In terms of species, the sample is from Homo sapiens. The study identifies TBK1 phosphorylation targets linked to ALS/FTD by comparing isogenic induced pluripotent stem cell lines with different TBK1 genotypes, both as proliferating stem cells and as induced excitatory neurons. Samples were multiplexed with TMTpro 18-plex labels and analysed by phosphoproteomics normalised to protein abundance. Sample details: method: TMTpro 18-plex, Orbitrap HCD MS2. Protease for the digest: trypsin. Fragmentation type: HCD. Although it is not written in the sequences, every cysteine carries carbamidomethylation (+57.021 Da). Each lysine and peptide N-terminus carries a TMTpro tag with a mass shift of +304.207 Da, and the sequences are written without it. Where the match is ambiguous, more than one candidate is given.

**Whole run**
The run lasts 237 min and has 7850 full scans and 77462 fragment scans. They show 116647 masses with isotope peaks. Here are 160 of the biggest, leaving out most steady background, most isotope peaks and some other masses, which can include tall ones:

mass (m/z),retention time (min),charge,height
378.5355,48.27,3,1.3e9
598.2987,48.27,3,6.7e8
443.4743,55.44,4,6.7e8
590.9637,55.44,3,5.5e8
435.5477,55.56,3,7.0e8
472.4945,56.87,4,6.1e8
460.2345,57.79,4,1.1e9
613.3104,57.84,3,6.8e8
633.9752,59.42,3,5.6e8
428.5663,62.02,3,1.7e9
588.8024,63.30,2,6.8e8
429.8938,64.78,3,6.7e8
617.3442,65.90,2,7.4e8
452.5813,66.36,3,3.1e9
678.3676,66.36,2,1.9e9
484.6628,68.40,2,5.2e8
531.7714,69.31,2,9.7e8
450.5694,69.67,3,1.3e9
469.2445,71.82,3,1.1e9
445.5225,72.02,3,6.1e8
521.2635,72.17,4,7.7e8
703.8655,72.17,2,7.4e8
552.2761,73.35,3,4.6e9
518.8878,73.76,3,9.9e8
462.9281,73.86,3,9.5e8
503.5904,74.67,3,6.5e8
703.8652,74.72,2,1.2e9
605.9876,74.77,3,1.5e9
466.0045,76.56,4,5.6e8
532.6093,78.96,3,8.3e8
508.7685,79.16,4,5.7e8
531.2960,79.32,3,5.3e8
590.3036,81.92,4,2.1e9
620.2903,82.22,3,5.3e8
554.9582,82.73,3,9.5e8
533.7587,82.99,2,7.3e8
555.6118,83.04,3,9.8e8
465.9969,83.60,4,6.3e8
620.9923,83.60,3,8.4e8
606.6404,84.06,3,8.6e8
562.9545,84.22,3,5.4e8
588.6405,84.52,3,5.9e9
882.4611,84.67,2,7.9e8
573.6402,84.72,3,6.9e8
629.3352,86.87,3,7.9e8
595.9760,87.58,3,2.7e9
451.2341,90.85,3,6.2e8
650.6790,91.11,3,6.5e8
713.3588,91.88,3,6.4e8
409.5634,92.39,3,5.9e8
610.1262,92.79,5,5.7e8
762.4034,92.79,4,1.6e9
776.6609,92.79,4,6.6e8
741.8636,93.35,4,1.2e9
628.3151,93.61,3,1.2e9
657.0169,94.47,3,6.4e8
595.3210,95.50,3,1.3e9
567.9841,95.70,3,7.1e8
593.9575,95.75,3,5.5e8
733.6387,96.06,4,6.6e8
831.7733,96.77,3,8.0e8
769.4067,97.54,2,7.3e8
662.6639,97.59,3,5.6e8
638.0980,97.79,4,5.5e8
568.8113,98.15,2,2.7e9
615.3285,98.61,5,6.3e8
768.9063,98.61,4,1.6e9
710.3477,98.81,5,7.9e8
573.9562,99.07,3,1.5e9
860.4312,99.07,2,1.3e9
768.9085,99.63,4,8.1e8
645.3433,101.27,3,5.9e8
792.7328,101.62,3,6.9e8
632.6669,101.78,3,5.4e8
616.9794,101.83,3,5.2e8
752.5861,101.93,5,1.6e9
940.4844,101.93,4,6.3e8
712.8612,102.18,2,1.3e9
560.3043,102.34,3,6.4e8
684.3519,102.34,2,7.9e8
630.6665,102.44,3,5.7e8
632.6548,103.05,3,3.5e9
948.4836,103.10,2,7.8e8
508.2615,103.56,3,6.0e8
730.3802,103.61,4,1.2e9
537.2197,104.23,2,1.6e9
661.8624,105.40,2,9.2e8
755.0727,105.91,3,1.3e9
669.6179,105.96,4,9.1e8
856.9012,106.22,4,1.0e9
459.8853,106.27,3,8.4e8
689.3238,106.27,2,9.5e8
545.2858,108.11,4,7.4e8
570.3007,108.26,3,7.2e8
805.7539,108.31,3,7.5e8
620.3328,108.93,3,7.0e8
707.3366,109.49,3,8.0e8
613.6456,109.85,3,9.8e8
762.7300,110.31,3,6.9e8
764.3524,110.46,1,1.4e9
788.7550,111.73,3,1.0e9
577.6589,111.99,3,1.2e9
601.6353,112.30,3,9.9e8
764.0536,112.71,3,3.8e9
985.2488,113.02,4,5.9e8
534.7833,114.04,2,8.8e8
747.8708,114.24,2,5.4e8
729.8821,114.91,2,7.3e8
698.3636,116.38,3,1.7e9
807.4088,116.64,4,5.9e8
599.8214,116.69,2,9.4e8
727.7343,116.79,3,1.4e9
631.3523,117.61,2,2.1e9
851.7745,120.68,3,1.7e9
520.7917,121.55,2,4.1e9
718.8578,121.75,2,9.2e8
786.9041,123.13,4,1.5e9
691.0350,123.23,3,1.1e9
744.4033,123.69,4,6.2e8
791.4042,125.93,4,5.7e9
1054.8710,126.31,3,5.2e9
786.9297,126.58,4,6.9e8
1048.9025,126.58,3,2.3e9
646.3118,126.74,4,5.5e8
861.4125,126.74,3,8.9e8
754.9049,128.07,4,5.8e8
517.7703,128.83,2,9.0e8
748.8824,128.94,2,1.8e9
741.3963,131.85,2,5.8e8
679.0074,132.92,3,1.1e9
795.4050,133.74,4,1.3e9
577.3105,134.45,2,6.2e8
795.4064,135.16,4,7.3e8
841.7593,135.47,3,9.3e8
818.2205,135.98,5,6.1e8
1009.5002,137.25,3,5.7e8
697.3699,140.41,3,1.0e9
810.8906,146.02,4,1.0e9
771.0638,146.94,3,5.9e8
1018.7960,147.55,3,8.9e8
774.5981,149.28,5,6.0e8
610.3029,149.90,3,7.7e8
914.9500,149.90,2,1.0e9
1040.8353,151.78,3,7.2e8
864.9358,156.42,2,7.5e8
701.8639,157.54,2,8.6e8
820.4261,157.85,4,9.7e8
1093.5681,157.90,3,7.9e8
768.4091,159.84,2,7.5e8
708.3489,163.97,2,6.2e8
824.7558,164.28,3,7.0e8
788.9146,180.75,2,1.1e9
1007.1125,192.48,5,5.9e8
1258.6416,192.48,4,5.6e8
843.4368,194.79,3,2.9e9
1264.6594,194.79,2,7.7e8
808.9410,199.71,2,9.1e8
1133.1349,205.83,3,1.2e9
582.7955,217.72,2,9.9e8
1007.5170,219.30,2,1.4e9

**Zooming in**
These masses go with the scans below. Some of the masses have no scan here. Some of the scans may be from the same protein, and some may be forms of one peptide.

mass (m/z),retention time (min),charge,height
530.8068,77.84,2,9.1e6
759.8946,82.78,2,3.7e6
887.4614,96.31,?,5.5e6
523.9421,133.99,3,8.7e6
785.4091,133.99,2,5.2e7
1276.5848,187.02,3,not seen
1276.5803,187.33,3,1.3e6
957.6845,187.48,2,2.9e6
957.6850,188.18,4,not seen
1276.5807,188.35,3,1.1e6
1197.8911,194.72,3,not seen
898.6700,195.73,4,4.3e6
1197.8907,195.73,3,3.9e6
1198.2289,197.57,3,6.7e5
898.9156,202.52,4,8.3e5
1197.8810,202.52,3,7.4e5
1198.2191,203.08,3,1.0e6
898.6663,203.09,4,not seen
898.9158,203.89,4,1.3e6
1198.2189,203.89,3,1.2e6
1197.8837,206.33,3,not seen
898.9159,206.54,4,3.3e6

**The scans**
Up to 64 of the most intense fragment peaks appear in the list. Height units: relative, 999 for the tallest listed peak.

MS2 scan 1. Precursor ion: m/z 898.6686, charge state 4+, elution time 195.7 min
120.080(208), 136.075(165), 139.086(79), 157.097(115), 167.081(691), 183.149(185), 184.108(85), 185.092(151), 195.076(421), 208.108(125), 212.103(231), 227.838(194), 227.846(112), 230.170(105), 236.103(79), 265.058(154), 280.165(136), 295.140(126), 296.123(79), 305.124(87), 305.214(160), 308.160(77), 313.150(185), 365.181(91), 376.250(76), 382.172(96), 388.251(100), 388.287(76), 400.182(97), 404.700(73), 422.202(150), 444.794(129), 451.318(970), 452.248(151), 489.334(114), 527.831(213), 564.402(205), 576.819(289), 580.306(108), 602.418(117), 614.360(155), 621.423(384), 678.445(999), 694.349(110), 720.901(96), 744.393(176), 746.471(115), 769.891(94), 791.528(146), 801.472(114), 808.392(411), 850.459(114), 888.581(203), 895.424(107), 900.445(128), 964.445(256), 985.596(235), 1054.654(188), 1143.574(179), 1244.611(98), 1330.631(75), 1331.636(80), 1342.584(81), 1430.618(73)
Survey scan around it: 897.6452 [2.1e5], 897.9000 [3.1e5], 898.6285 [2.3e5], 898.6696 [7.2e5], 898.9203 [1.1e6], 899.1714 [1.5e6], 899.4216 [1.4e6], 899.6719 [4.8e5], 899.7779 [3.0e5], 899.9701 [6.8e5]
Candidates:
#1 M(+15.99)QNNSS(+79.97)PSISPNTSFTSDGSPS(+79.97)PLGGIK - uncertain, 55%
#2 M(+15.99)QNNSSPSIS(+79.97)PNTSFTSDGSPS(+79.97)PLGGIK - outside chance, 15%
#3 M(+15.99)QNNSSPSISPNTSFTSDGS(+79.97)PS(+79.97)PLGGIK - outside chance, 5%
Protein: 5'-3' exoribonuclease 2 (XRN2, Q9H0D6), if the peptide is right
Interpreted peaks for the first candidate: y4 (678.45), y1 (451.32), int PS-H2O (167.08), b4 (808.39), y3 (621.42), y8 2+ (576.82), b6-H3PO4 (964.45), int PN (212.10), y8-H3PO4 2+ (527.83), immonium F (120.08), y2 (564.40), y6 (888.58), y8-H3PO4 (1054.65), int PNT (313.15), b4-CH4SO (744.39), cleaved tag (305.21), int S(+79.97)P (265.06), int PS (185.09), b1 (452.25), y5 (791.53), y6 2+ (444.79), int PNT-H2O (295.14), int PS-CO (157.10), b3 (694.35), b2 (580.31), b5 (895.42), int SPNT (400.18), int PN-CO (184.11)

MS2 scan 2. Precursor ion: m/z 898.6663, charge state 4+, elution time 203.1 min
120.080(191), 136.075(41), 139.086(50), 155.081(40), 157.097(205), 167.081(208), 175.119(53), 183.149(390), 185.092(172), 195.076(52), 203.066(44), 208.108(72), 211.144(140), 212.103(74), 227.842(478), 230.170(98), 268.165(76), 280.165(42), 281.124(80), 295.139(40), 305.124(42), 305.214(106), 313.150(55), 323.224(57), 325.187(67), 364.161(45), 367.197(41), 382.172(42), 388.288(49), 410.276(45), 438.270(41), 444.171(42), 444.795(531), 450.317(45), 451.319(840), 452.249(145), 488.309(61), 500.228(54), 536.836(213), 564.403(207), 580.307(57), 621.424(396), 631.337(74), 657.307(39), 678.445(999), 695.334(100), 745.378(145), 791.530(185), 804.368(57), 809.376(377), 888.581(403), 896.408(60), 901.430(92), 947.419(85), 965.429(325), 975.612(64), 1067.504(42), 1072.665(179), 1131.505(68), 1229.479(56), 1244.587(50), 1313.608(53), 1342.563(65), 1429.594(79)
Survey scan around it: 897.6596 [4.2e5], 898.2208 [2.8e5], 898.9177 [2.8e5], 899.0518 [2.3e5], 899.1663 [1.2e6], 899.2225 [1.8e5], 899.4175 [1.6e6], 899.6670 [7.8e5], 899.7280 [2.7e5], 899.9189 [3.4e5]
Candidates:
#1 M(+15.99)QNNSS(+79.97)PSIS(+79.97)PNTSFTSDGSPSPLGGIK - outside chance, 15%
#2 M(+15.99)QNNSS(+79.97)PSISPNTSFTSDGS(+79.97)PSPLGGIK - outside chance, 10%
#3 M(+15.99)QNNSSPS(+79.97)IS(+79.97)PNTSFTSDGSPSPLGGIK - outside chance, 10%
#4 M(+15.99)QNNS(+79.97)SPSIS(+79.97)PNTSFTSDGSPSPLGGIK - outside chance, 5%
Protein: 5'-3' exoribonuclease 2 (XRN2, Q9H0D6), if the peptide is right
Interpreted peaks for the first candidate: y4 (678.45), y1 (451.32), y6 2+ (444.80), y6 (888.58), y3 (621.42), int PL-CO (183.15), y8 2+ (536.84), int PS-H2O (167.08), y2 (564.40), int PS-CO (157.10), immonium F (120.08), y5 (791.53), y8 (1072.67), int PS (185.09), b1 (452.25), int PL (211.14), cleaved tag (305.21), int PLG (268.17), int PN (212.10), int PLGG (325.19), b9-NH3 (1342.56), y7 (975.61), y7 2+ (488.31), b2 (580.31), b8-NH3 (1229.48), int PNT (313.15), int SD (203.07), int PLGGI (438.27), int PNT-H2O (295.14)

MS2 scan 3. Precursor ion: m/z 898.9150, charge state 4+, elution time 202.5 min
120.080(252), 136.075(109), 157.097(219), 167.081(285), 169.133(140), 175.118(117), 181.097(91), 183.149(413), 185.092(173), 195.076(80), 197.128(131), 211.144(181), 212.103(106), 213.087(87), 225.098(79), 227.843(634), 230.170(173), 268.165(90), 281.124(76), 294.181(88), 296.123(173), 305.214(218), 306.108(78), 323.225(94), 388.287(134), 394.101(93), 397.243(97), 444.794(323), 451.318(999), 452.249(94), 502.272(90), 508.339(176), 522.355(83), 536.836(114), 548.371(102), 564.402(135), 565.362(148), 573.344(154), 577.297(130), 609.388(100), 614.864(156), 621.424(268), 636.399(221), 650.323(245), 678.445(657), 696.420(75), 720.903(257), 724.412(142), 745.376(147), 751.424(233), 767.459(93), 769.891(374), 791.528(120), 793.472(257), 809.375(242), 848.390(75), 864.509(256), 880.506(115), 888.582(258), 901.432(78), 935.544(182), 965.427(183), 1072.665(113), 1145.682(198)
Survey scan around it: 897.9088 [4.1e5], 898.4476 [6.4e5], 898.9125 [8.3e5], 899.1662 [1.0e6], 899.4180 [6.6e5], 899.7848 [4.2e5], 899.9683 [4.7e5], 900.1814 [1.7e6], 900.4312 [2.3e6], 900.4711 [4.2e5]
Candidates:
#1 M(+15.99)QNN(+0.98)S(+79.97)S(+79.97)PSISPNTSFTSDGSPSPLGGIK - uncertain, 45%
#2 M(+15.99)QN(+0.98)NS(+79.97)S(+79.97)PSISPNTSFTSDGSPSPLGGIK - outside chance, 35%
#3 M(+15.99)Q(+0.98)NNS(+79.97)S(+79.97)PSISPNTSFTSDGSPSPLGGIK - outside chance, 5%
Protein: 5'-3' exoribonuclease 2 (XRN2, Q9H0D6)
Interpreted peaks for the first candidate: y1 (451.32), y4 (678.45), y6 2+ (444.79), y3 (621.42), y6 (888.58), immonium F (120.08), b4 (809.38), cleaved tag (305.21), b4-CH4SO (745.38), y2 (564.40), y5 (791.53), y8 2+ (536.84), y8 (1072.67), b1 (452.25), int PLG (268.17)

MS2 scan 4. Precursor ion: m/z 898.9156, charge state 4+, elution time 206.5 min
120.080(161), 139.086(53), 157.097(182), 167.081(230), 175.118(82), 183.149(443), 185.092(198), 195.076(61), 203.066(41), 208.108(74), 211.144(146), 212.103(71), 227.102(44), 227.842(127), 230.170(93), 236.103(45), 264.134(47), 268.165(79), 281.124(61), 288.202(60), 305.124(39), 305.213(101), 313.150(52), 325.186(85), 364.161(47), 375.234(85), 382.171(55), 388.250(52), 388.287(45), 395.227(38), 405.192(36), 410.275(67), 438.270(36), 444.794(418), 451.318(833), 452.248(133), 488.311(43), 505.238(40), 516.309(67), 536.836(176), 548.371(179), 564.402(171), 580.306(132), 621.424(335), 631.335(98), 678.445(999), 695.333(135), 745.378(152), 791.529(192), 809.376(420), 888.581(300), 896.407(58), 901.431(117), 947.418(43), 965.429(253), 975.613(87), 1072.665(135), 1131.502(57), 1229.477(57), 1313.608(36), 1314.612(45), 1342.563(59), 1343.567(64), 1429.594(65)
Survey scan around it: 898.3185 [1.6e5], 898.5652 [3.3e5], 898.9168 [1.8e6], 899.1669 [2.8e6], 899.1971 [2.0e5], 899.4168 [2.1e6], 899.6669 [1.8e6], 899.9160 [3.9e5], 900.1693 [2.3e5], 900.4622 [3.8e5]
Candidates:
#1 M(+15.99)QN(+0.98)NS(+79.97)S(+79.97)PSISPNTSFTSDGSPSPLGGIK - favoured, 80%
#2 M(+15.99)QNN(+0.98)S(+79.97)S(+79.97)PSISPNTSFTSDGSPSPLGGIK - outside chance, 5%
Protein: 5'-3' exoribonuclease 2 (XRN2, Q9H0D6)
Interpreted peaks for the first candidate: y4 (678.45), y1 (451.32), int PL-CO (183.15), b4 (809.38), y6 2+ (444.79), y3 (621.42), y6 (888.58), int PS-H2O (167.08), int PS (185.09), y5 (791.53), int PS-CO (157.10), y8 2+ (536.84), y2 (564.40), immonium F (120.08), b4-CH4SO (745.38), int PL (211.14), b3 (695.33), y8 (1072.67), b1 (452.25), b2 (580.31), cleaved tag (305.21), b3-CH4SO (631.34), y7 (975.61), int PLGG (325.19), int PLG (268.17), int PN (212.10), b2-CH4SO (516.31), b10-H3PO4 (1429.59), b9-H3PO4 M+1 (1343.57), b9-H3PO4 (1342.56), b8-H3PO4 (1229.48), int PNT (313.15), y7 2+ (488.31), int SD (203.07), int PSPL (395.23), int PLGGI (438.27)

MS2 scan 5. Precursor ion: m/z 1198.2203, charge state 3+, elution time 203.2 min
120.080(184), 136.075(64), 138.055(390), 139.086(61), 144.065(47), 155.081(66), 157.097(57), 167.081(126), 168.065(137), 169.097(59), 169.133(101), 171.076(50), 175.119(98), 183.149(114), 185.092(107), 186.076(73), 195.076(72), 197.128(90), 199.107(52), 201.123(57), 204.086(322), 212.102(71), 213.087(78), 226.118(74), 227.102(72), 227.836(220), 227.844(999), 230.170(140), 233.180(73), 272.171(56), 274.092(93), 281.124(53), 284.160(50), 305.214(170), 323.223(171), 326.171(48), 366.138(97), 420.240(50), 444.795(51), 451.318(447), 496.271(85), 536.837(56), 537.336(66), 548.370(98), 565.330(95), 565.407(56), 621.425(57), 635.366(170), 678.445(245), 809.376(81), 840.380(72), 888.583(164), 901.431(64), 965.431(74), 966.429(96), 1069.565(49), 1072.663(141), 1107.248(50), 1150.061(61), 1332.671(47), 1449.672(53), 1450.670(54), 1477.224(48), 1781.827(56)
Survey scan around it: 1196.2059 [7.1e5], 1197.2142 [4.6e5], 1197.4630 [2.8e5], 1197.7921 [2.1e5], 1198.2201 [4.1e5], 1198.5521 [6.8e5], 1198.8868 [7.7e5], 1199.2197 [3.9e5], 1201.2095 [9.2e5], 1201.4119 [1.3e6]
Candidates:
#1 M(+15.99)QNN(+0.98)SSPSISPNTSFT(+79.97)S(+79.97)DGSPSPLGGIK - outside chance, 20%
#2 M(+15.99)QN(+0.98)NSSPSISPNTSFT(+79.97)S(+79.97)DGSPSPLGGIK - outside chance, 15%
#3 M(+15.99)QNNSS(+79.97)PSIS(+79.97)PNTSFTSDGSPSPLGGIK isolated at M+1 - outside chance, 10%
Protein: 5'-3' exoribonuclease 2 (XRN2, Q9H0D6), if the peptide is right
Interpreted peaks for the first candidate: y1 (451.32), y4 (678.45), immonium F (120.08), cleaved tag (305.21), y6 (888.58), y8 (1072.66), b4 (809.38), b6-H2O (965.43), y13 2+ (840.38), y8 2+ M+1 (537.34), y3 (621.43), y8 2+ (536.84), y6 2+ (444.80)

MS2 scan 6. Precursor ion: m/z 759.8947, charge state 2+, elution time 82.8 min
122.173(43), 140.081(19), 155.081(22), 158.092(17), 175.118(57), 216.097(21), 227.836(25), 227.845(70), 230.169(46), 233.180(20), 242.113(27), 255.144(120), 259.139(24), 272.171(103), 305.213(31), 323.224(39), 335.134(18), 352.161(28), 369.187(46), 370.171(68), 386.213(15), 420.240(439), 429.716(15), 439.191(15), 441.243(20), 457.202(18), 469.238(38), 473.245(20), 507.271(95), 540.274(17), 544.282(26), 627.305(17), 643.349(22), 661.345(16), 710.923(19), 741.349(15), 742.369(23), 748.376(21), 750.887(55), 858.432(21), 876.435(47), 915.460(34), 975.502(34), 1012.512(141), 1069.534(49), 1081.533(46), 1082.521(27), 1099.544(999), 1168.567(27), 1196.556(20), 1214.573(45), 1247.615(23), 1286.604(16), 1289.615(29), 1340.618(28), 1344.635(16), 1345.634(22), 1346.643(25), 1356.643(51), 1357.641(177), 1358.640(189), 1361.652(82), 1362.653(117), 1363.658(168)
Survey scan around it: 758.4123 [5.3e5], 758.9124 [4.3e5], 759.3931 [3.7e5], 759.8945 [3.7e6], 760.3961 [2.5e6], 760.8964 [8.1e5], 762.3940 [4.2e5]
Candidates:
#1 N(+0.98)SPGSQVASNPR - secure, 99%
Protein: 5'-3' exoribonuclease 2 (XRN2, Q9H0D6)
Interpreted peaks: y11 (1099.54), b1 (420.24), y10 (1012.51), y2-NH3 (255.14), y2 (272.17), b2 (507.27), int PGSQ (370.17), y1 (175.12), precursor-H2O 2+ (750.89), b6 (876.44), y3-NH3 (369.19), y11-H2O (1081.53), int PGSQV (469.24), b7 (975.50), y9 (915.46), cleaved tag (305.21), y11-NH3 (1082.52), int SPG (242.11), y5 (544.28), b10 (1247.62), int PG (155.08), y6 (643.35), y8 (858.43), int SQ (216.10), b5 (748.38), y4 (473.25), y1-NH3 (158.09), int PGSQVA (540.27), b4 (661.35), y3 (386.21)

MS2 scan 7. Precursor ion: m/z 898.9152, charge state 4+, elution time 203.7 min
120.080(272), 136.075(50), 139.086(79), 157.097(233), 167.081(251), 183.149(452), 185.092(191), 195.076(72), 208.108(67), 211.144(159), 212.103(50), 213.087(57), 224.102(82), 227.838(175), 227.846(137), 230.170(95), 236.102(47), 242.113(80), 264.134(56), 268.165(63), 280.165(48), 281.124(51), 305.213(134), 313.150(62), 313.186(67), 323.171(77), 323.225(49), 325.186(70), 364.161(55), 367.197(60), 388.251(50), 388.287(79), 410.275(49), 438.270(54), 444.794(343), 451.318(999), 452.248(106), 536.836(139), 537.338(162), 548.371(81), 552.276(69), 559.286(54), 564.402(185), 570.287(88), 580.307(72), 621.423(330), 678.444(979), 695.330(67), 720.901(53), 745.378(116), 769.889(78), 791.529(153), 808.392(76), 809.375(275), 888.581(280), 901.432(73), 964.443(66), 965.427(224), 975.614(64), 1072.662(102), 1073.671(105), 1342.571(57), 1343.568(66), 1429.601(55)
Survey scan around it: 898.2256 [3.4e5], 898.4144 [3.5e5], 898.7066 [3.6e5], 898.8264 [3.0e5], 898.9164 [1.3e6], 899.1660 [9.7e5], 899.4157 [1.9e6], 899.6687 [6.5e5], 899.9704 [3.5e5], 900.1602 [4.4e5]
Candidates:
#1 M(+15.99)QNNSS(+79.97)PSIS(+79.97)PNTSFTSDGSPSPLGGIK isolated at M+1 - outside chance, 15%
#2 M(+15.99)QN(+0.98)NSSPSISPNTSFT(+79.97)S(+79.97)DGSPSPLGGIK - outside chance, 10%
#3 M(+15.99)QNNSSPS(+79.97)IS(+79.97)PNTSFTSDGSPSPLGGIK isolated at M+1 - outside chance, 10%
#4 M(+15.99)QNNSSPSIS(+79.97)PNTSFTSDGS(+79.97)PSPLGGIK isolated at M+1 - outside chance, 5%
Protein: 5'-3' exoribonuclease 2 (XRN2, Q9H0D6), if the peptide is right
Interpreted peaks for the first candidate: y1 (451.32), y4 (678.44), int PL-CO (183.15), y6 2+ (444.79), y3 (621.42), y6 (888.58), immonium F (120.08), int PS-H2O (167.08), int PS-CO (157.10), int PS (185.09), y2 (564.40), y8 2+ M+1 (537.34), int PL (211.14), y5 (791.53), y8 2+ (536.84), cleaved tag (305.21), b1 (452.25), y8 M+1 (1073.67), y8 (1072.66), int GSP-H2O (224.10), int GSP (242.11), b4 (808.39), b2 (580.31), int PLGG (325.19), b6-H3PO4 (964.44), b9-NH3 M+1 (1343.57), y7 (975.61), int PLG (268.17), int PNT (313.15), b9-NH3 (1342.57), int PLGGI (438.27), int PN (212.10)

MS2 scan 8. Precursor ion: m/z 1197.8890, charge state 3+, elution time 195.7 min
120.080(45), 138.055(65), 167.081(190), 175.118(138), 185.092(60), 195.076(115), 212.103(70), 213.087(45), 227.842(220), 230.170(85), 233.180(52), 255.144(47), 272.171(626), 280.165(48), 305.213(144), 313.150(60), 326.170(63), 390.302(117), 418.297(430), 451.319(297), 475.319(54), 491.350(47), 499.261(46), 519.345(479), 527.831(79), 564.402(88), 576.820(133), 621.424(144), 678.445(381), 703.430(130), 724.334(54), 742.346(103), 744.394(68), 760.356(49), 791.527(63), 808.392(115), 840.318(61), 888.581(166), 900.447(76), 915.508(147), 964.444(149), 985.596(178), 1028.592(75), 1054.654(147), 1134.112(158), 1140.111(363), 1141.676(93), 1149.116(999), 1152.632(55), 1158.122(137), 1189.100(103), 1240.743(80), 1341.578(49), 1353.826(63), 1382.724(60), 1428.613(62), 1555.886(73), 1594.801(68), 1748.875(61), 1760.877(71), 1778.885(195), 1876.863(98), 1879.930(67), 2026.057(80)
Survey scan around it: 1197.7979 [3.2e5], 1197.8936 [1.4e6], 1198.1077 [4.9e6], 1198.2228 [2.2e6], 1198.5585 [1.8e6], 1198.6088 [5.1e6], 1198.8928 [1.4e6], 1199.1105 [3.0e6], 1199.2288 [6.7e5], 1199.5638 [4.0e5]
Candidates:
#1 M(+15.99)QNNSS(+79.97)PSISPNTSFTSDGSPS(+79.97)PLGGIK - favoured, 65%
#2 M(+15.99)QNNS(+79.97)SPSISPNTSFTSDGSPS(+79.97)PLGGIK - outside chance, 20%
Protein: 5'-3' exoribonuclease 2 (XRN2, Q9H0D6)
Interpreted peaks for the first candidate: y4 (678.45), y1 (451.32), y6 (888.58), b6-H3PO4 (964.44), y8-H3PO4 (1054.65), cleaved tag (305.21), y3 (621.42), y8 2+ (576.82), b4 (808.39), y9-H3PO4 (1141.68), y2 (564.40), y8-H3PO4 2+ (527.83), b4-CH4SO (744.39), y5 (791.53), b10-H2O (1428.61), int PNT (313.15), y8 (1152.63), b9-H2O (1341.58), immonium F (120.08)

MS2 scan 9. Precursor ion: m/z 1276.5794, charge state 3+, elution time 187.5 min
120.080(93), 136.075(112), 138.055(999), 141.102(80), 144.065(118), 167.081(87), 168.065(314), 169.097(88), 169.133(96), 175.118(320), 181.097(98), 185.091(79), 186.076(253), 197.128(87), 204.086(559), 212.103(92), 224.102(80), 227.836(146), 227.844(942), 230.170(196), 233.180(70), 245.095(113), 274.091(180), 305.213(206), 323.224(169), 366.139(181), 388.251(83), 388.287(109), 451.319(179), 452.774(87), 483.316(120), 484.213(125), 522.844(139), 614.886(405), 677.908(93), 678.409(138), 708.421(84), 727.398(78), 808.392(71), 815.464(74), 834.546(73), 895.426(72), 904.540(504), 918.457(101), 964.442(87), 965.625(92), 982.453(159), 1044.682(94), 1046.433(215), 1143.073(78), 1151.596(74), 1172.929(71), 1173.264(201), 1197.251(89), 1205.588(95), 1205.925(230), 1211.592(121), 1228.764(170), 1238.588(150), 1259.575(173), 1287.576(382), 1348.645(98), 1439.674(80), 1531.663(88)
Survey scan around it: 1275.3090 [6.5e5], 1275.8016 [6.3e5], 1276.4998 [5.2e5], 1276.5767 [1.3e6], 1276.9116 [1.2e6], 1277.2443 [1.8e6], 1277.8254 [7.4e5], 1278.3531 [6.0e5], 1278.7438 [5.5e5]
Candidates:
#1 M(+15.99)QNNSSPSIS(+79.97)PNTSFTS(+79.97)DGS(+79.97)PSPLGGIKR - outside chance, 20%
#2 M(+15.99)QNNSSPSIS(+79.97)PNTS(+79.97)FTSDGS(+79.97)PSPLGGIKR - outside chance, 10%
#3 M(+15.99)QNNSSPS(+79.97)ISPNTSFTS(+79.97)DGS(+79.97)PSPLGGIKR - outside chance, 10%
#4 M(+15.99)QNNSSPS(+79.97)ISPNTS(+79.97)FTSDGS(+79.97)PSPLGGIKR - outside chance, 5%
Protein: 5'-3' exoribonuclease 2 (XRN2, Q9H0D6), if the peptide is right
Interpreted peaks for the first candidate: y9 2+ (614.89), y1 (175.12), cleaved tag (305.21), y9 (1228.76), b6 (982.45), y7 2+ (522.84), y11-H3PO4 2+ M+1 (678.41), b6-CH4SO (918.46), b10-H3PO4 (1348.65), y7 (1044.68), immonium F (120.08), y11-H3PO4 2+ (677.91), b6-H2O (964.44), y5 (834.55), b5 (895.43), b4 (808.39)

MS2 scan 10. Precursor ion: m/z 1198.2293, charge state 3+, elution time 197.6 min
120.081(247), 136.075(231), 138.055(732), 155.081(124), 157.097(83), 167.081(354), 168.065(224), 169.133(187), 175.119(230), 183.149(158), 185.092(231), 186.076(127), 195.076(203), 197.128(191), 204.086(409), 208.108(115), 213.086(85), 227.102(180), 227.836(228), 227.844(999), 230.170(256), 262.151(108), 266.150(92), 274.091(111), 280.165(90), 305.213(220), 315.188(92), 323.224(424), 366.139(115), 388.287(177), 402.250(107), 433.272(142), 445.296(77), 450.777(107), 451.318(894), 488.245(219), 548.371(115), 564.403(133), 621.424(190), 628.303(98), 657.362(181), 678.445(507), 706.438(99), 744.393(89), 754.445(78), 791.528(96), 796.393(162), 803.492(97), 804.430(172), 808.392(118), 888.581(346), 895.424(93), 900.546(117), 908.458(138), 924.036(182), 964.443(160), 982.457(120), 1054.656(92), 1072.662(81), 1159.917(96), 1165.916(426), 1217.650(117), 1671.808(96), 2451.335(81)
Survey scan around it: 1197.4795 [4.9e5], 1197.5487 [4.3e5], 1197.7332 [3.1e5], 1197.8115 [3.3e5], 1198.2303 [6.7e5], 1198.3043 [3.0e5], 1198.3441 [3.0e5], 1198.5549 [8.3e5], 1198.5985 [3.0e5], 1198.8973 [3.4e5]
Candidates:
#1 M(+15.99)QNNSSPSIS(+79.97)PNTSFTSDGS(+79.97)PSPLGGIK isolated at M+1 - outside chance, 20%
#2 M(+15.99)QNNSSPS(+79.97)IS(+79.97)PNTSFTSDGSPSPLGGIK isolated at M+1 - outside chance, 10%
#3 M(+15.99)QNNSSPS(+79.97)ISPNTSFTSDGS(+79.97)PSPLGGIK isolated at M+1 - outside chance, 10%
#4 M(+15.99)QNNSSPSIS(+79.97)PNTSFTS(+79.97)DGSPSPLGGIK isolated at M+1 - outside chance, 5%
Protein: 5'-3' exoribonuclease 2 (XRN2, Q9H0D6), if the peptide is right
Interpreted peaks for the first candidate: y1 (451.32), y4 (678.45), y6 (888.58), immonium F (120.08), cleaved tag (305.21), y3 (621.42), b6-H2O (964.44), y2 (564.40), b6 (982.46), b4 (808.39), y5 (791.53), b5 (895.42), y8-H2O (1054.66), b4-CH4SO (744.39), y8 (1072.66)

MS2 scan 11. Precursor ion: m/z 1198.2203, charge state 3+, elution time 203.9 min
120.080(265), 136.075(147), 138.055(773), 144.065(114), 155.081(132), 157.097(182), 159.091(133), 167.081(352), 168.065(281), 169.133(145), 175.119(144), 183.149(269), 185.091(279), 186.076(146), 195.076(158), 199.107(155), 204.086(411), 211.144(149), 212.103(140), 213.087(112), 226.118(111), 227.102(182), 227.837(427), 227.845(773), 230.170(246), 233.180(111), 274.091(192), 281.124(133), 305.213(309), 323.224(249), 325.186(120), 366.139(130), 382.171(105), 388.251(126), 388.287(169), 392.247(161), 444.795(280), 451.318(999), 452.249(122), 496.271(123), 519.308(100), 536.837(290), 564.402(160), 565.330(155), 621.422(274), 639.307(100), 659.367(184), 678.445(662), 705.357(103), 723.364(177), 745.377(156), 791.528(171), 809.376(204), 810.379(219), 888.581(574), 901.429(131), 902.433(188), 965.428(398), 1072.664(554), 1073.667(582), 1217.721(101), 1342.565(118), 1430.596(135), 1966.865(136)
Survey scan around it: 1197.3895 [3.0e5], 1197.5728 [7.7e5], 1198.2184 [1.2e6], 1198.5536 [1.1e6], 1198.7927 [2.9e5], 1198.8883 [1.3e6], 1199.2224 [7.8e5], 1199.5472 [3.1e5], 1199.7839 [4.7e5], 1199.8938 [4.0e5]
Candidates:
#1 M(+15.99)QNNSS(+79.97)PSIS(+79.97)PNTSFTSDGSPSPLGGIK isolated at M+1 - outside chance, 15%
#2 M(+15.99)QNN(+0.98)SSPSISPNTSFT(+79.97)S(+79.97)DGSPSPLGGIK - outside chance, 15%
#3 M(+15.99)QN(+0.98)NSSPSISPNTSFT(+79.97)S(+79.97)DGSPSPLGGIK - outside chance, 10%
#4 M(+15.99)QNNSS(+79.97)PSISPNTSFTSDGS(+79.97)PSPLGGIK isolated at M+1 - outside chance, 5%
Protein: 5'-3' exoribonuclease 2 (XRN2, Q9H0D6), if the peptide is right
Interpreted peaks for the first candidate: y1 (451.32), y4 (678.45), y8 M+1 (1073.67), y6 (888.58), y8 (1072.66), cleaved tag (305.21), y8 2+ (536.84), y6 2+ (444.80), y3 (621.42), immonium F (120.08), y5 (791.53), y2 (564.40), b1 (452.25), int PLGG (325.19), b9-NH3 (1342.57)

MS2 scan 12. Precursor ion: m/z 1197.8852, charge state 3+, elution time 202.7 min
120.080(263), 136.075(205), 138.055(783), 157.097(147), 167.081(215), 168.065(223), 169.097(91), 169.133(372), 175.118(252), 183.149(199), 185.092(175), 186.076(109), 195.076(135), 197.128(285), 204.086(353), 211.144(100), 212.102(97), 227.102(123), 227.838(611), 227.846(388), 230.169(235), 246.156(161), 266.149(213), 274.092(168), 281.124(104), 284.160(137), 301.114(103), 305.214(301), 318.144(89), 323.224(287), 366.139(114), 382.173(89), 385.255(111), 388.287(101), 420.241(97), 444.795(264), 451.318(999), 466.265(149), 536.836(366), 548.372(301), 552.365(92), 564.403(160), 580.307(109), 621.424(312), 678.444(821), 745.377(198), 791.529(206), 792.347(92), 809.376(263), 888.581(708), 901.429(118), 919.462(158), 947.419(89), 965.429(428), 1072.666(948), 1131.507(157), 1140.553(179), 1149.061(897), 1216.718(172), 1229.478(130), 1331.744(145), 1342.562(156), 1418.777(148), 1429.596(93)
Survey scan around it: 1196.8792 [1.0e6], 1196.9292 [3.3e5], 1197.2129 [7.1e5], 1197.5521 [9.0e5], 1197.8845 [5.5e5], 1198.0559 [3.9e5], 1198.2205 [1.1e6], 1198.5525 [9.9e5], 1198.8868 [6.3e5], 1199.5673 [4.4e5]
Candidates:
#1 M(+15.99)QNNSS(+79.97)PSIS(+79.97)PNTSFTSDGSPSPLGGIK - outside chance, 30%
#2 M(+15.99)QNNS(+79.97)SPSIS(+79.97)PNTSFTSDGSPSPLGGIK - outside chance, 10%
#3 M(+15.99)QNNS(+79.97)S(+79.97)PSISPNTSFTSDGSPSPLGGIK - outside chance, 10%
#4 M(+15.99)QNNSS(+79.97)PSISPNTS(+79.97)FTSDGSPSPLGGIK - outside chance, 10%
Protein: 5'-3' exoribonuclease 2 (XRN2, Q9H0D6), if the peptide is right
Interpreted peaks for the first candidate: y1 (451.32), y8 (1072.67), y4 (678.44), y6 (888.58), y8 2+ (536.84), y3 (621.42), cleaved tag (305.21), y6 2+ (444.80), immonium F (120.08), y5 (791.53), y10 (1216.72), y2 (564.40), b9-NH3 (1342.56), y12 (1418.78), y11 (1331.74), b8-NH3 (1229.48), b2 (580.31)

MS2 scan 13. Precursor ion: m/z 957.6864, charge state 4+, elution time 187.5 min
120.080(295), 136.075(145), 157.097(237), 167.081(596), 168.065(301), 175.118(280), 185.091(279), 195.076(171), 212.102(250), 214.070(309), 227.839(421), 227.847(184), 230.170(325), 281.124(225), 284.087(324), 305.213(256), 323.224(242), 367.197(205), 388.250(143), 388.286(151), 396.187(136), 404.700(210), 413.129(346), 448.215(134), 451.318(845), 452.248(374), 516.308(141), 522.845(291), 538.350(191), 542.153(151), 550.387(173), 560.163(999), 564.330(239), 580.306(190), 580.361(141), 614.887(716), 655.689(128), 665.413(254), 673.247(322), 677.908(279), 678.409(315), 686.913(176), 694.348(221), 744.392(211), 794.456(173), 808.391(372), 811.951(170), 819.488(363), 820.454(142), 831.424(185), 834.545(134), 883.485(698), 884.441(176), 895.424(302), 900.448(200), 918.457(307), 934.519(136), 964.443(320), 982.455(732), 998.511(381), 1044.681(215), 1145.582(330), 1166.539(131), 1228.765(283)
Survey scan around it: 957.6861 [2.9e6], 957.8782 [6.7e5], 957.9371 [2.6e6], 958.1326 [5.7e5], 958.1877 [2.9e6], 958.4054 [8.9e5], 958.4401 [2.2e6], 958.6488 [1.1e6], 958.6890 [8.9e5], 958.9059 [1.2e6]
Candidates:
#1 M(+15.99)QNNSSPSIS(+79.97)PNTSFTS(+79.97)DGS(+79.97)PSPLGGIKR - outside chance, 15%
#2 M(+15.99)QNNSSPSIS(+79.97)PNTS(+79.97)FTSDGS(+79.97)PSPLGGIKR - outside chance, 15%
#3 M(+15.99)QNNSSPSIS(+79.97)PNTSFT(+79.97)SDGS(+79.97)PSPLGGIKR - outside chance, 10%
#4 M(+15.99)QNNSSPSIS(+79.97)PNT(+79.97)SFTSDGS(+79.97)PSPLGGIKR - outside chance, 5%
Protein: 5'-3' exoribonuclease 2 (XRN2, Q9H0D6), if the peptide is right
Interpreted peaks for the first candidate: b6 (982.46), y9 2+ (614.89), b1 (452.25), b4 (808.39), b6-H2O (964.44), y11-H3PO4 2+ M+1 (678.41), b6-CH4SO (918.46), b5 (895.42), immonium F (120.08), y7 2+ (522.85), y9 (1228.77), y1 (175.12), y11-H3PO4 2+ (677.91), cleaved tag (305.21), b3 (694.35), y7 (1044.68), b4-CH4SO (744.39), b2 (580.31), b5-CH4SO (831.42), b2-CH4SO (516.31), y5 (834.55), b8 (1166.54)

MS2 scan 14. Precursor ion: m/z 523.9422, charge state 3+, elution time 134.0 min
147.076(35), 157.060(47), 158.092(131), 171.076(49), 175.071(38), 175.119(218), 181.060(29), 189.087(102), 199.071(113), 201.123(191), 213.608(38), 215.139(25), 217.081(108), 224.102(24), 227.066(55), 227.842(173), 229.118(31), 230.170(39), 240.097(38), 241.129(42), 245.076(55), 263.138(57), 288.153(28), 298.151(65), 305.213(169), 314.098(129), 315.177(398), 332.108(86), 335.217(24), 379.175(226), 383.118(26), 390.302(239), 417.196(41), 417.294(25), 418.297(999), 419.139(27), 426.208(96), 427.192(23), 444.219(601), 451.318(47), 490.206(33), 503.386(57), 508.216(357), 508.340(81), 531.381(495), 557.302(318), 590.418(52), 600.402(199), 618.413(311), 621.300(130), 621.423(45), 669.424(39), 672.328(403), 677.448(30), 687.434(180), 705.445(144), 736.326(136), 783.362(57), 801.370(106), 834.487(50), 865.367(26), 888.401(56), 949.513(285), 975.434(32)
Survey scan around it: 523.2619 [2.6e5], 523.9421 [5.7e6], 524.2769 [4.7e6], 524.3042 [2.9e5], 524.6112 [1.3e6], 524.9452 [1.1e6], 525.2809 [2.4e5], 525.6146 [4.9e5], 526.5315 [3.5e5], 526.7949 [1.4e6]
Candidates:
#1 LLSSEDIEGM(+15.99)R - secure, 99%
Protein: Methionine aminopeptidase 1 (METAP1, P53582)
Interpreted peaks: b1 (418.30), y4-CH4SO (444.22), b2 (531.38), y6-CH4SO (672.33), y3-CH4SO (315.18), y4 (508.22), y5-CH4SO (557.30), b3 (618.41), b6 (949.51), a1 (390.30), y3 (379.18), y1 (175.12), b3-H2O (600.40), int LS (201.12), b4-H2O (687.43), cleaved tag (305.21), b4 (705.45), y6 (736.33), y1-NH3 (158.09), y5 (621.30), int SED-H2O (314.10), int SE-H2O (199.07), int SE (217.08), y7-CH4SO (801.37), int SE-CO (189.09), int SED (332.11), a2 (503.39), y8-CH4SO (888.40), int ED (245.08), int ED-H2O (227.07), a3 (590.42), b5 (834.49), int SS-H2O (157.06), int LSSE (417.20), int SS (175.07), int SS-CO (147.08), y4-H2O (490.21), y9-CH4SO (975.43), int DI (229.12), a4 (677.45), int LSS (288.15), int SSED (419.14), y7 (865.37)

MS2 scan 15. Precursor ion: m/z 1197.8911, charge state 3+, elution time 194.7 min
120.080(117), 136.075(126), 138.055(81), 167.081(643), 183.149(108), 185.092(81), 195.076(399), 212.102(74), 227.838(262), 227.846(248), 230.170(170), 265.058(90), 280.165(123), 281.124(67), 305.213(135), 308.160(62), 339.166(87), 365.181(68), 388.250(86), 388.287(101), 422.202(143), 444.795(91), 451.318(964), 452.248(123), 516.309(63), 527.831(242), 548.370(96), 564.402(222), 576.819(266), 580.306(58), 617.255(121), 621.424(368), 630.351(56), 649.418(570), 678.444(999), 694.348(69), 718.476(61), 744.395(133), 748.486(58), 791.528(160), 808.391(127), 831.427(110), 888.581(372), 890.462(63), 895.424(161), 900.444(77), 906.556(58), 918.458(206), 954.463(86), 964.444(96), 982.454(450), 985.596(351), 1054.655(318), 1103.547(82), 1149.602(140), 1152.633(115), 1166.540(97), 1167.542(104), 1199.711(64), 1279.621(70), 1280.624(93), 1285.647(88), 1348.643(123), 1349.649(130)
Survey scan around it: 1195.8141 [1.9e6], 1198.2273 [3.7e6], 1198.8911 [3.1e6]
Candidates:
#1 M(+15.99)QNNSSPSIS(+79.97)PNTSFTSDGSPS(+79.97)PLGGIK - uncertain, 50%
#2 M(+15.99)QNNSSPSISPNTSFTSDGS(+79.97)PS(+79.97)PLGGIK - outside chance, 25%
#3 M(+15.99)QNNSSPSISPNTSFTS(+79.97)DGSPS(+79.97)PLGGIK - outside chance, 10%
Protein: 5'-3' exoribonuclease 2 (XRN2, Q9H0D6)
Interpreted peaks for the first candidate: y4 (678.44), y1 (451.32), int SP-H2O (167.08), b6 (982.45), y6 (888.58), y3 (621.42), y8-H3PO4 (1054.66), y8 2+ (576.82), y8-H3PO4 2+ (527.83), y2 (564.40), b6-CH4SO (918.46), b5 (895.42), y5 (791.53), cleaved tag (305.21), b4-CH4SO (744.40), b10-H3PO4 M+1 (1349.65), b4 (808.39), b10-H3PO4 (1348.64), b1 (452.25), immonium F (120.08), y8 (1152.63), b5-CH4SO (831.43), b8 M+1 (1167.54), b8 (1166.54), b6-H2O (964.44), b9 M+1 (1280.62), y6 2+ (444.80), int S(+79.97)P (265.06), a6 (954.46), int SP (185.09), int PN (212.10), b9 (1279.62), b3 (694.35), b2-CH4SO (516.31), b2 (580.31), b3-CH4SO (630.35)

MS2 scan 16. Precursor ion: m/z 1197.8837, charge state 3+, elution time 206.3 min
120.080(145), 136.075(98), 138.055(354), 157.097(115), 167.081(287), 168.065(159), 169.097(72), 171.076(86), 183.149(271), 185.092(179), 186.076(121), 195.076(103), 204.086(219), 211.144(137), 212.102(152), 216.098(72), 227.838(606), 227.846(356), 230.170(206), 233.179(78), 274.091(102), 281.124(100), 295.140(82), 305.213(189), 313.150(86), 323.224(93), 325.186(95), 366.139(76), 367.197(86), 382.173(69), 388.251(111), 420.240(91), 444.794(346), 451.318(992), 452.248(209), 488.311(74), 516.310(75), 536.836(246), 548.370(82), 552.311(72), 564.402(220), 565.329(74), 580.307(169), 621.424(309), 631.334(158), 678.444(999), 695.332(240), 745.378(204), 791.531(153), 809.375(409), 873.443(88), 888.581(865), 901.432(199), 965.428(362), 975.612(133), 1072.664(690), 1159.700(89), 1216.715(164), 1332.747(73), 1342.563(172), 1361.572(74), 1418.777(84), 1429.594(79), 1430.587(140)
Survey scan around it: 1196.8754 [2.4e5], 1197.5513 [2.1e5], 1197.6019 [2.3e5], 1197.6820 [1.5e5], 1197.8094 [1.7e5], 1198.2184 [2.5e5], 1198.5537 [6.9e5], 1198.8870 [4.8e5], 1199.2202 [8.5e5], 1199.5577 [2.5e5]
Candidates:
#1 M(+15.99)QNNSS(+79.97)PSIS(+79.97)PNTSFTSDGSPSPLGGIK - outside chance, 25%
#2 M(+15.99)QNNS(+79.97)S(+79.97)PSISPNTSFTSDGSPSPLGGIK - outside chance, 10%
#3 M(+15.99)QNNS(+79.97)SPSIS(+79.97)PNTSFTSDGSPSPLGGIK - outside chance, 10%
#4 M(+15.99)QNNSS(+79.97)PSISPNTS(+79.97)FTSDGSPSPLGGIK - outside chance, 10%
Protein: 5'-3' exoribonuclease 2 (XRN2, Q9H0D6), if the peptide is right
Interpreted peaks for the first candidate: y4 (678.44), y1 (451.32), y6 (888.58), y8 (1072.66), y6 2+ (444.79), y3 (621.42), int PS-H2O (167.08), int PL-CO (183.15), y8 2+ (536.84), y2 (564.40), b1 (452.25), cleaved tag (305.21), int PS (185.09), b9-NH3 (1342.56), b2 (580.31), y10 (1216.72), y5 (791.53), int PN (212.10), immonium F (120.08), int PL (211.14), y7 (975.61), int PS-CO (157.10), int PLGG (325.19), y9 (1159.70), int PNT (313.15), y12 (1418.78), int PNT-H2O (295.14), b2-CH4SO (516.31), y7 2+ (488.31), int NT (216.10), a2 (552.31)

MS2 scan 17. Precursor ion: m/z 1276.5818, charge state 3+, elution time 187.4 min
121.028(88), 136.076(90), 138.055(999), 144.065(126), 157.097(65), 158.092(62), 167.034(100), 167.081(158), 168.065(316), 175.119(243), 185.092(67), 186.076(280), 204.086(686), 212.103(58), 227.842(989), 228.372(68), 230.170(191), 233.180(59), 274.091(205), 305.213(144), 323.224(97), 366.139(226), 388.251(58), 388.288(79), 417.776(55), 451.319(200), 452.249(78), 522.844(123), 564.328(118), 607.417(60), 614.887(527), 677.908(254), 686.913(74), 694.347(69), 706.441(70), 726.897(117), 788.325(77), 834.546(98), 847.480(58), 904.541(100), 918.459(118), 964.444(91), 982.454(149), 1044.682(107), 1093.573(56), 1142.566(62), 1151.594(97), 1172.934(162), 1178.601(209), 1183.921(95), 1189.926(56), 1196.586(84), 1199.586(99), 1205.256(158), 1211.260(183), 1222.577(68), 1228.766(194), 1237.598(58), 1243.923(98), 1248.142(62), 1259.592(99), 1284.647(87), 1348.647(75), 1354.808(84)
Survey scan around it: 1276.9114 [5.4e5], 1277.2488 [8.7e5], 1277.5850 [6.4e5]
Candidates:
#1 M(+15.99)QNNSSPSIS(+79.97)PNTS(+79.97)FTSDGS(+79.97)PSPLGGIKR - outside chance, 20%
#2 M(+15.99)QNNSSPSIS(+79.97)PNTSFTS(+79.97)DGS(+79.97)PSPLGGIKR - outside chance, 20%
#3 M(+15.99)QNNSSPSIS(+79.97)PNTSFT(+79.97)SDGS(+79.97)PSPLGGIKR - outside chance, 10%
#4 M(+15.99)QNNSSPSIS(+79.97)PNT(+79.97)SFTSDGS(+79.97)PSPLGGIKR - outside chance, 10%
Protein: 5'-3' exoribonuclease 2 (XRN2, Q9H0D6), if the peptide is right
Interpreted peaks for the first candidate: y9 2+ (614.89), y11-H3PO4 2+ (677.91), y1 (175.12), y9 (1228.77), b6 (982.45), cleaved tag (305.21), y7 2+ (522.84), b6-CH4SO (918.46), y11 2+ (726.90), y7 (1044.68), y5 (834.55), precursor-H3PO4 3+ (1243.92), b6-H2O (964.44), y11-H3PO4 (1354.81), b1 (452.25), b10-H3PO4 (1348.65), b3 (694.35), y19-H3PO4 2+ (1142.57), y1-NH3 (158.09), y2 (607.42), y5 2+ (417.78)

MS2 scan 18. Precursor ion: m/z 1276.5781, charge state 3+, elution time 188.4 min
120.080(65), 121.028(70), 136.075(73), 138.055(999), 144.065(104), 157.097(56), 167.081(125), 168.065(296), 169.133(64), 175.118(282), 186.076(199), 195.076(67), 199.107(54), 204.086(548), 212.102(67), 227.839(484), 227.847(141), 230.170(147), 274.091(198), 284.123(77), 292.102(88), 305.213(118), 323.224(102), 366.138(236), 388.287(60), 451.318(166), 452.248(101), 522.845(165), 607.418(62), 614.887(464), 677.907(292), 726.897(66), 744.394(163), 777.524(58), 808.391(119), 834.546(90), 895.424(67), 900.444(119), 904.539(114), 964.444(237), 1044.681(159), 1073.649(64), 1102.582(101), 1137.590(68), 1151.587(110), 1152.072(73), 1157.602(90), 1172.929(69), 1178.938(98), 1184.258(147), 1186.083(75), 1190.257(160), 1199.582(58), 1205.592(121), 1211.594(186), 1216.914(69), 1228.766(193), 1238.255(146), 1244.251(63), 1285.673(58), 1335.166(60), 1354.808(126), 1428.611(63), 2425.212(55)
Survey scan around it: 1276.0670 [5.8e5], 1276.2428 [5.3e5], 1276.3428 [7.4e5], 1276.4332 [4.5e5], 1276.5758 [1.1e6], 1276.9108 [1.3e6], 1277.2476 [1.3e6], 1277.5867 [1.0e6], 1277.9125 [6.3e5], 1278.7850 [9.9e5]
Candidates:
#1 M(+15.99)QNNSS(+79.97)PSIS(+79.97)PNTSFTSDGS(+79.97)PSPLGGIKR - favoured, 80%
Protein: 5'-3' exoribonuclease 2 (XRN2, Q9H0D6), if the peptide is right
Interpreted peaks: y9 2+ (614.89), y11-H3PO4 2+ (677.91), y1 (175.12), b6-H3PO4 (964.44), y9 (1228.77), y7 2+ (522.85), b4-CH4SO (744.39), y7 (1044.68), y11-H3PO4 (1354.81), b4 (808.39), cleaved tag (305.21), b1 (452.25), y19-H3PO4 2+ (1102.58), y5 (834.55), y20-H3PO4 2+ (1186.08), b5 (895.42), y11 2+ (726.90), immonium F (120.08), b10-H3PO4 (1428.61), y2 (607.42), y4 (777.52)

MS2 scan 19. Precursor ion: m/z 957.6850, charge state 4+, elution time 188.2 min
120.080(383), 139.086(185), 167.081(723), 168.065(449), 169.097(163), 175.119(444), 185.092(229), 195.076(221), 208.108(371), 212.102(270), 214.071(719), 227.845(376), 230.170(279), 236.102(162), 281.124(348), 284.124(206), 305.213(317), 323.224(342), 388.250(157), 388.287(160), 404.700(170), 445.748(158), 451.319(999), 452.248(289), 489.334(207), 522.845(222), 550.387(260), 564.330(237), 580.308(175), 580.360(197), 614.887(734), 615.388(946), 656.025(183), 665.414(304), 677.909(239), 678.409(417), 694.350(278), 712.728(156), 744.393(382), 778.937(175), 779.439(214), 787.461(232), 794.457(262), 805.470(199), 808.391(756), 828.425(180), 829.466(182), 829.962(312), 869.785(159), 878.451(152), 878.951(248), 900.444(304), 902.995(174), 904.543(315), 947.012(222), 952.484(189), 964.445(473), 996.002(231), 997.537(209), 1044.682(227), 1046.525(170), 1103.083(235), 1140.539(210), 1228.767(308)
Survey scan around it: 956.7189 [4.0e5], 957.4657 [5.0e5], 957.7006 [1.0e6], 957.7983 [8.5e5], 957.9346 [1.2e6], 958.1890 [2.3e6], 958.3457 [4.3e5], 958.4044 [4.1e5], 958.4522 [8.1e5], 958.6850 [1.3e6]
Candidates:
#1 M(+15.99)QNNSS(+79.97)PSIS(+79.97)PNTSFTSDGS(+79.97)PSPLGGIKR - uncertain, 40%
#2 M(+15.99)QNNS(+79.97)SPSIS(+79.97)PNTSFTSDGS(+79.97)PSPLGGIKR - outside chance, 10%
#3 M(+15.99)QNNSS(+79.97)PSISPNTS(+79.97)FTSDGS(+79.97)PSPLGGIKR - outside chance, 10%
#4 M(+15.99)QNNSS(+79.97)PS(+79.97)ISPNTSFTSDGS(+79.97)PSPLGGIKR - outside chance, 10%
Protein: 5'-3' exoribonuclease 2 (XRN2, Q9H0D6), if the peptide is right
Interpreted peaks for the first candidate: y9 2+ M+1 (615.39), b4 (808.39), y9 2+ (614.89), b6-H3PO4 (964.45), y1 (175.12), immonium F (120.08), b4-CH4SO (744.39), cleaved tag (305.21), y14-H3PO4 2+ M+1 (829.96), y9 (1228.77), b1 (452.25), b3 (694.35), y14 2+ M+1 (878.95), y11-H3PO4 2+ (677.91), y7 (1044.68), y7 2+ (522.85), y13-H3PO4 2+ M+1 (779.44), y14-H3PO4 2+ (829.47), y13-H3PO4 2+ (778.94), b2 (580.31), y15-H3PO4 2+ (903.00), y14 2+ (878.45)

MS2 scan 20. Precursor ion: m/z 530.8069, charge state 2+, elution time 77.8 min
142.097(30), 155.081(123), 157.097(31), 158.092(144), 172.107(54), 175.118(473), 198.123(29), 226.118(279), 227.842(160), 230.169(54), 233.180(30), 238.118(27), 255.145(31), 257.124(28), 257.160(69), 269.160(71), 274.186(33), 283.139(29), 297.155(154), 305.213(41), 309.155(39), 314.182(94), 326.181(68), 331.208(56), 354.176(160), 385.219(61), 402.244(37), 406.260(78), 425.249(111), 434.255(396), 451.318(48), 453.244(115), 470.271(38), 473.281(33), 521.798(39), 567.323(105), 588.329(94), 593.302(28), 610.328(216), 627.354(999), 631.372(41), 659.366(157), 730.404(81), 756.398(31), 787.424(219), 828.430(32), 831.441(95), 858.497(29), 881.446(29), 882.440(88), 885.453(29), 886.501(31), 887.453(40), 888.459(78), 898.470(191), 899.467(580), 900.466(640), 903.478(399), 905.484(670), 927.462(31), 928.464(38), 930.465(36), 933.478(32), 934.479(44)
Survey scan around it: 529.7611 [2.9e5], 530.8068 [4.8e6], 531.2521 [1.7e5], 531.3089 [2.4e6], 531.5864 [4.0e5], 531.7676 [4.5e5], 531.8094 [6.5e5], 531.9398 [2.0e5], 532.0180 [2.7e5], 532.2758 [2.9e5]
Candidates:
#1 EPGAAGVR - secure, 99%
Protein: Nucleolar complex protein 4 homolog (NOC4L, Q9BVI4)
Interpreted peaks: y7 (627.35), y1 (175.12), b1 (434.26), int PGA (226.12), b6 (787.42), y7-NH3 (610.33), int PGAAG (354.18), b4 (659.37), int PGAA (297.16), y1-NH3 (158.09), int PGAAGV (453.24), b3 (588.33), y7 2+ (314.18), b5 (730.40), a1 (406.26), y2-NH3 (257.16), y4-NH3 (385.22), y3 (331.21), a4 (631.37), cleaved tag (305.21), precursor-H2O 2+ (521.80), y4 (402.24), y5 (473.28), y2 (274.19), b7 (886.50), a7 (858.50), int GAAG (257.12)

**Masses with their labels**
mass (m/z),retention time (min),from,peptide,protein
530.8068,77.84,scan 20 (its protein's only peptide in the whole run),EPGAAGVR,NOC4L (rests on one peptide)
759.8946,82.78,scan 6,N(+0.98)SPGSQVASNPR,XRN2
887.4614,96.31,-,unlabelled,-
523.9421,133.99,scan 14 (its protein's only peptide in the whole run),LLSSEDIEGM(+15.99)R,METAP1 (rests on one peptide)
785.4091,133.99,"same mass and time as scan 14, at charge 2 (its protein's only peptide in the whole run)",LLSSEDIEGM(+15.99)R,METAP1 (rests on one peptide)
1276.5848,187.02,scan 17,M(+15.99)QNNSSPSIS(+79.97)PNTS(+79.97)FTSDGS(+79.97)PSPLGGIKR (only a guess),"XRN2, if the peptide is right"
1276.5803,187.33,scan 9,M(+15.99)QNNSSPSIS(+79.97)PNTSFTS(+79.97)DGS(+79.97)PSPLGGIKR (only a guess),"XRN2, if the peptide is right"
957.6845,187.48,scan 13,M(+15.99)QNNSSPSIS(+79.97)PNTSFTS(+79.97)DGS(+79.97)PSPLGGIKR (only a guess),"XRN2, if the peptide is right"
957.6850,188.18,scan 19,M(+15.99)QNNSS(+79.97)PSIS(+79.97)PNTSFTSDGS(+79.97)PSPLGGIKR (only a guess),"XRN2, if the peptide is right"
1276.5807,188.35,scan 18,M(+15.99)QNNSS(+79.97)PSIS(+79.97)PNTSFTSDGS(+79.97)PSPLGGIKR (uncertain),"XRN2, if the peptide is right"
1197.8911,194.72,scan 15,M(+15.99)QNNSSPSIS(+79.97)PNTSFTSDGSPS(+79.97)PLGGIK (site uncertain),XRN2
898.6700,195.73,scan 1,M(+15.99)QNNSS(+79.97)PSISPNTSFTSDGSPS(+79.97)PLGGIK (uncertain),"XRN2, if the peptide is right"
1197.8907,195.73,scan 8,M(+15.99)QNNSS(+79.97)PSISPNTSFTSDGSPS(+79.97)PLGGIK (site uncertain),XRN2
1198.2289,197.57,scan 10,M(+15.99)QNNSSPSIS(+79.97)PNTSFTSDGS(+79.97)PSPLGGIK isolated at M+1 (only a guess),"XRN2, if the peptide is right"
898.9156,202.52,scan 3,M(+15.99)QNN(+0.98)S(+79.97)S(+79.97)PSISPNTSFTSDGSPSPLGGIK (uncertain),XRN2
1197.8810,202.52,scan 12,M(+15.99)QNNSS(+79.97)PSIS(+79.97)PNTSFTSDGSPSPLGGIK (only a guess),"XRN2, if the peptide is right"
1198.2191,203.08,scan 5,M(+15.99)QNN(+0.98)SSPSISPNTSFT(+79.97)S(+79.97)DGSPSPLGGIK (only a guess),"XRN2, if the peptide is right"
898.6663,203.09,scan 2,M(+15.99)QNNSS(+79.97)PSIS(+79.97)PNTSFTSDGSPSPLGGIK (only a guess),"XRN2, if the peptide is right"
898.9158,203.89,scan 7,M(+15.99)QNNSS(+79.97)PSIS(+79.97)PNTSFTSDGSPSPLGGIK isolated at M+1 (only a guess),"XRN2, if the peptide is right"
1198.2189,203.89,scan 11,M(+15.99)QNNSS(+79.97)PSIS(+79.97)PNTSFTSDGSPSPLGGIK isolated at M+1 (only a guess),"XRN2, if the peptide is right"
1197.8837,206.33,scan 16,M(+15.99)QNNSS(+79.97)PSIS(+79.97)PNTSFTSDGSPSPLGGIK (only a guess),"XRN2, if the peptide is right"
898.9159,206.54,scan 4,M(+15.99)QN(+0.98)NS(+79.97)S(+79.97)PSISPNTSFTSDGSPSPLGGIK (uncertain),XRN2

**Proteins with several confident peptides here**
- Scans 3, 4, 6, 8 and 15: 2 peptides of 5'-3' exoribonuclease 2 (XRN2, Q9H0D6). These scans cover residues 447-458 and 466-493 of its 950 residues. Scans 1, 2, 5, 7, 9, 10, 11, 12, 13, 16, 17, 18 and 19 may belong here too.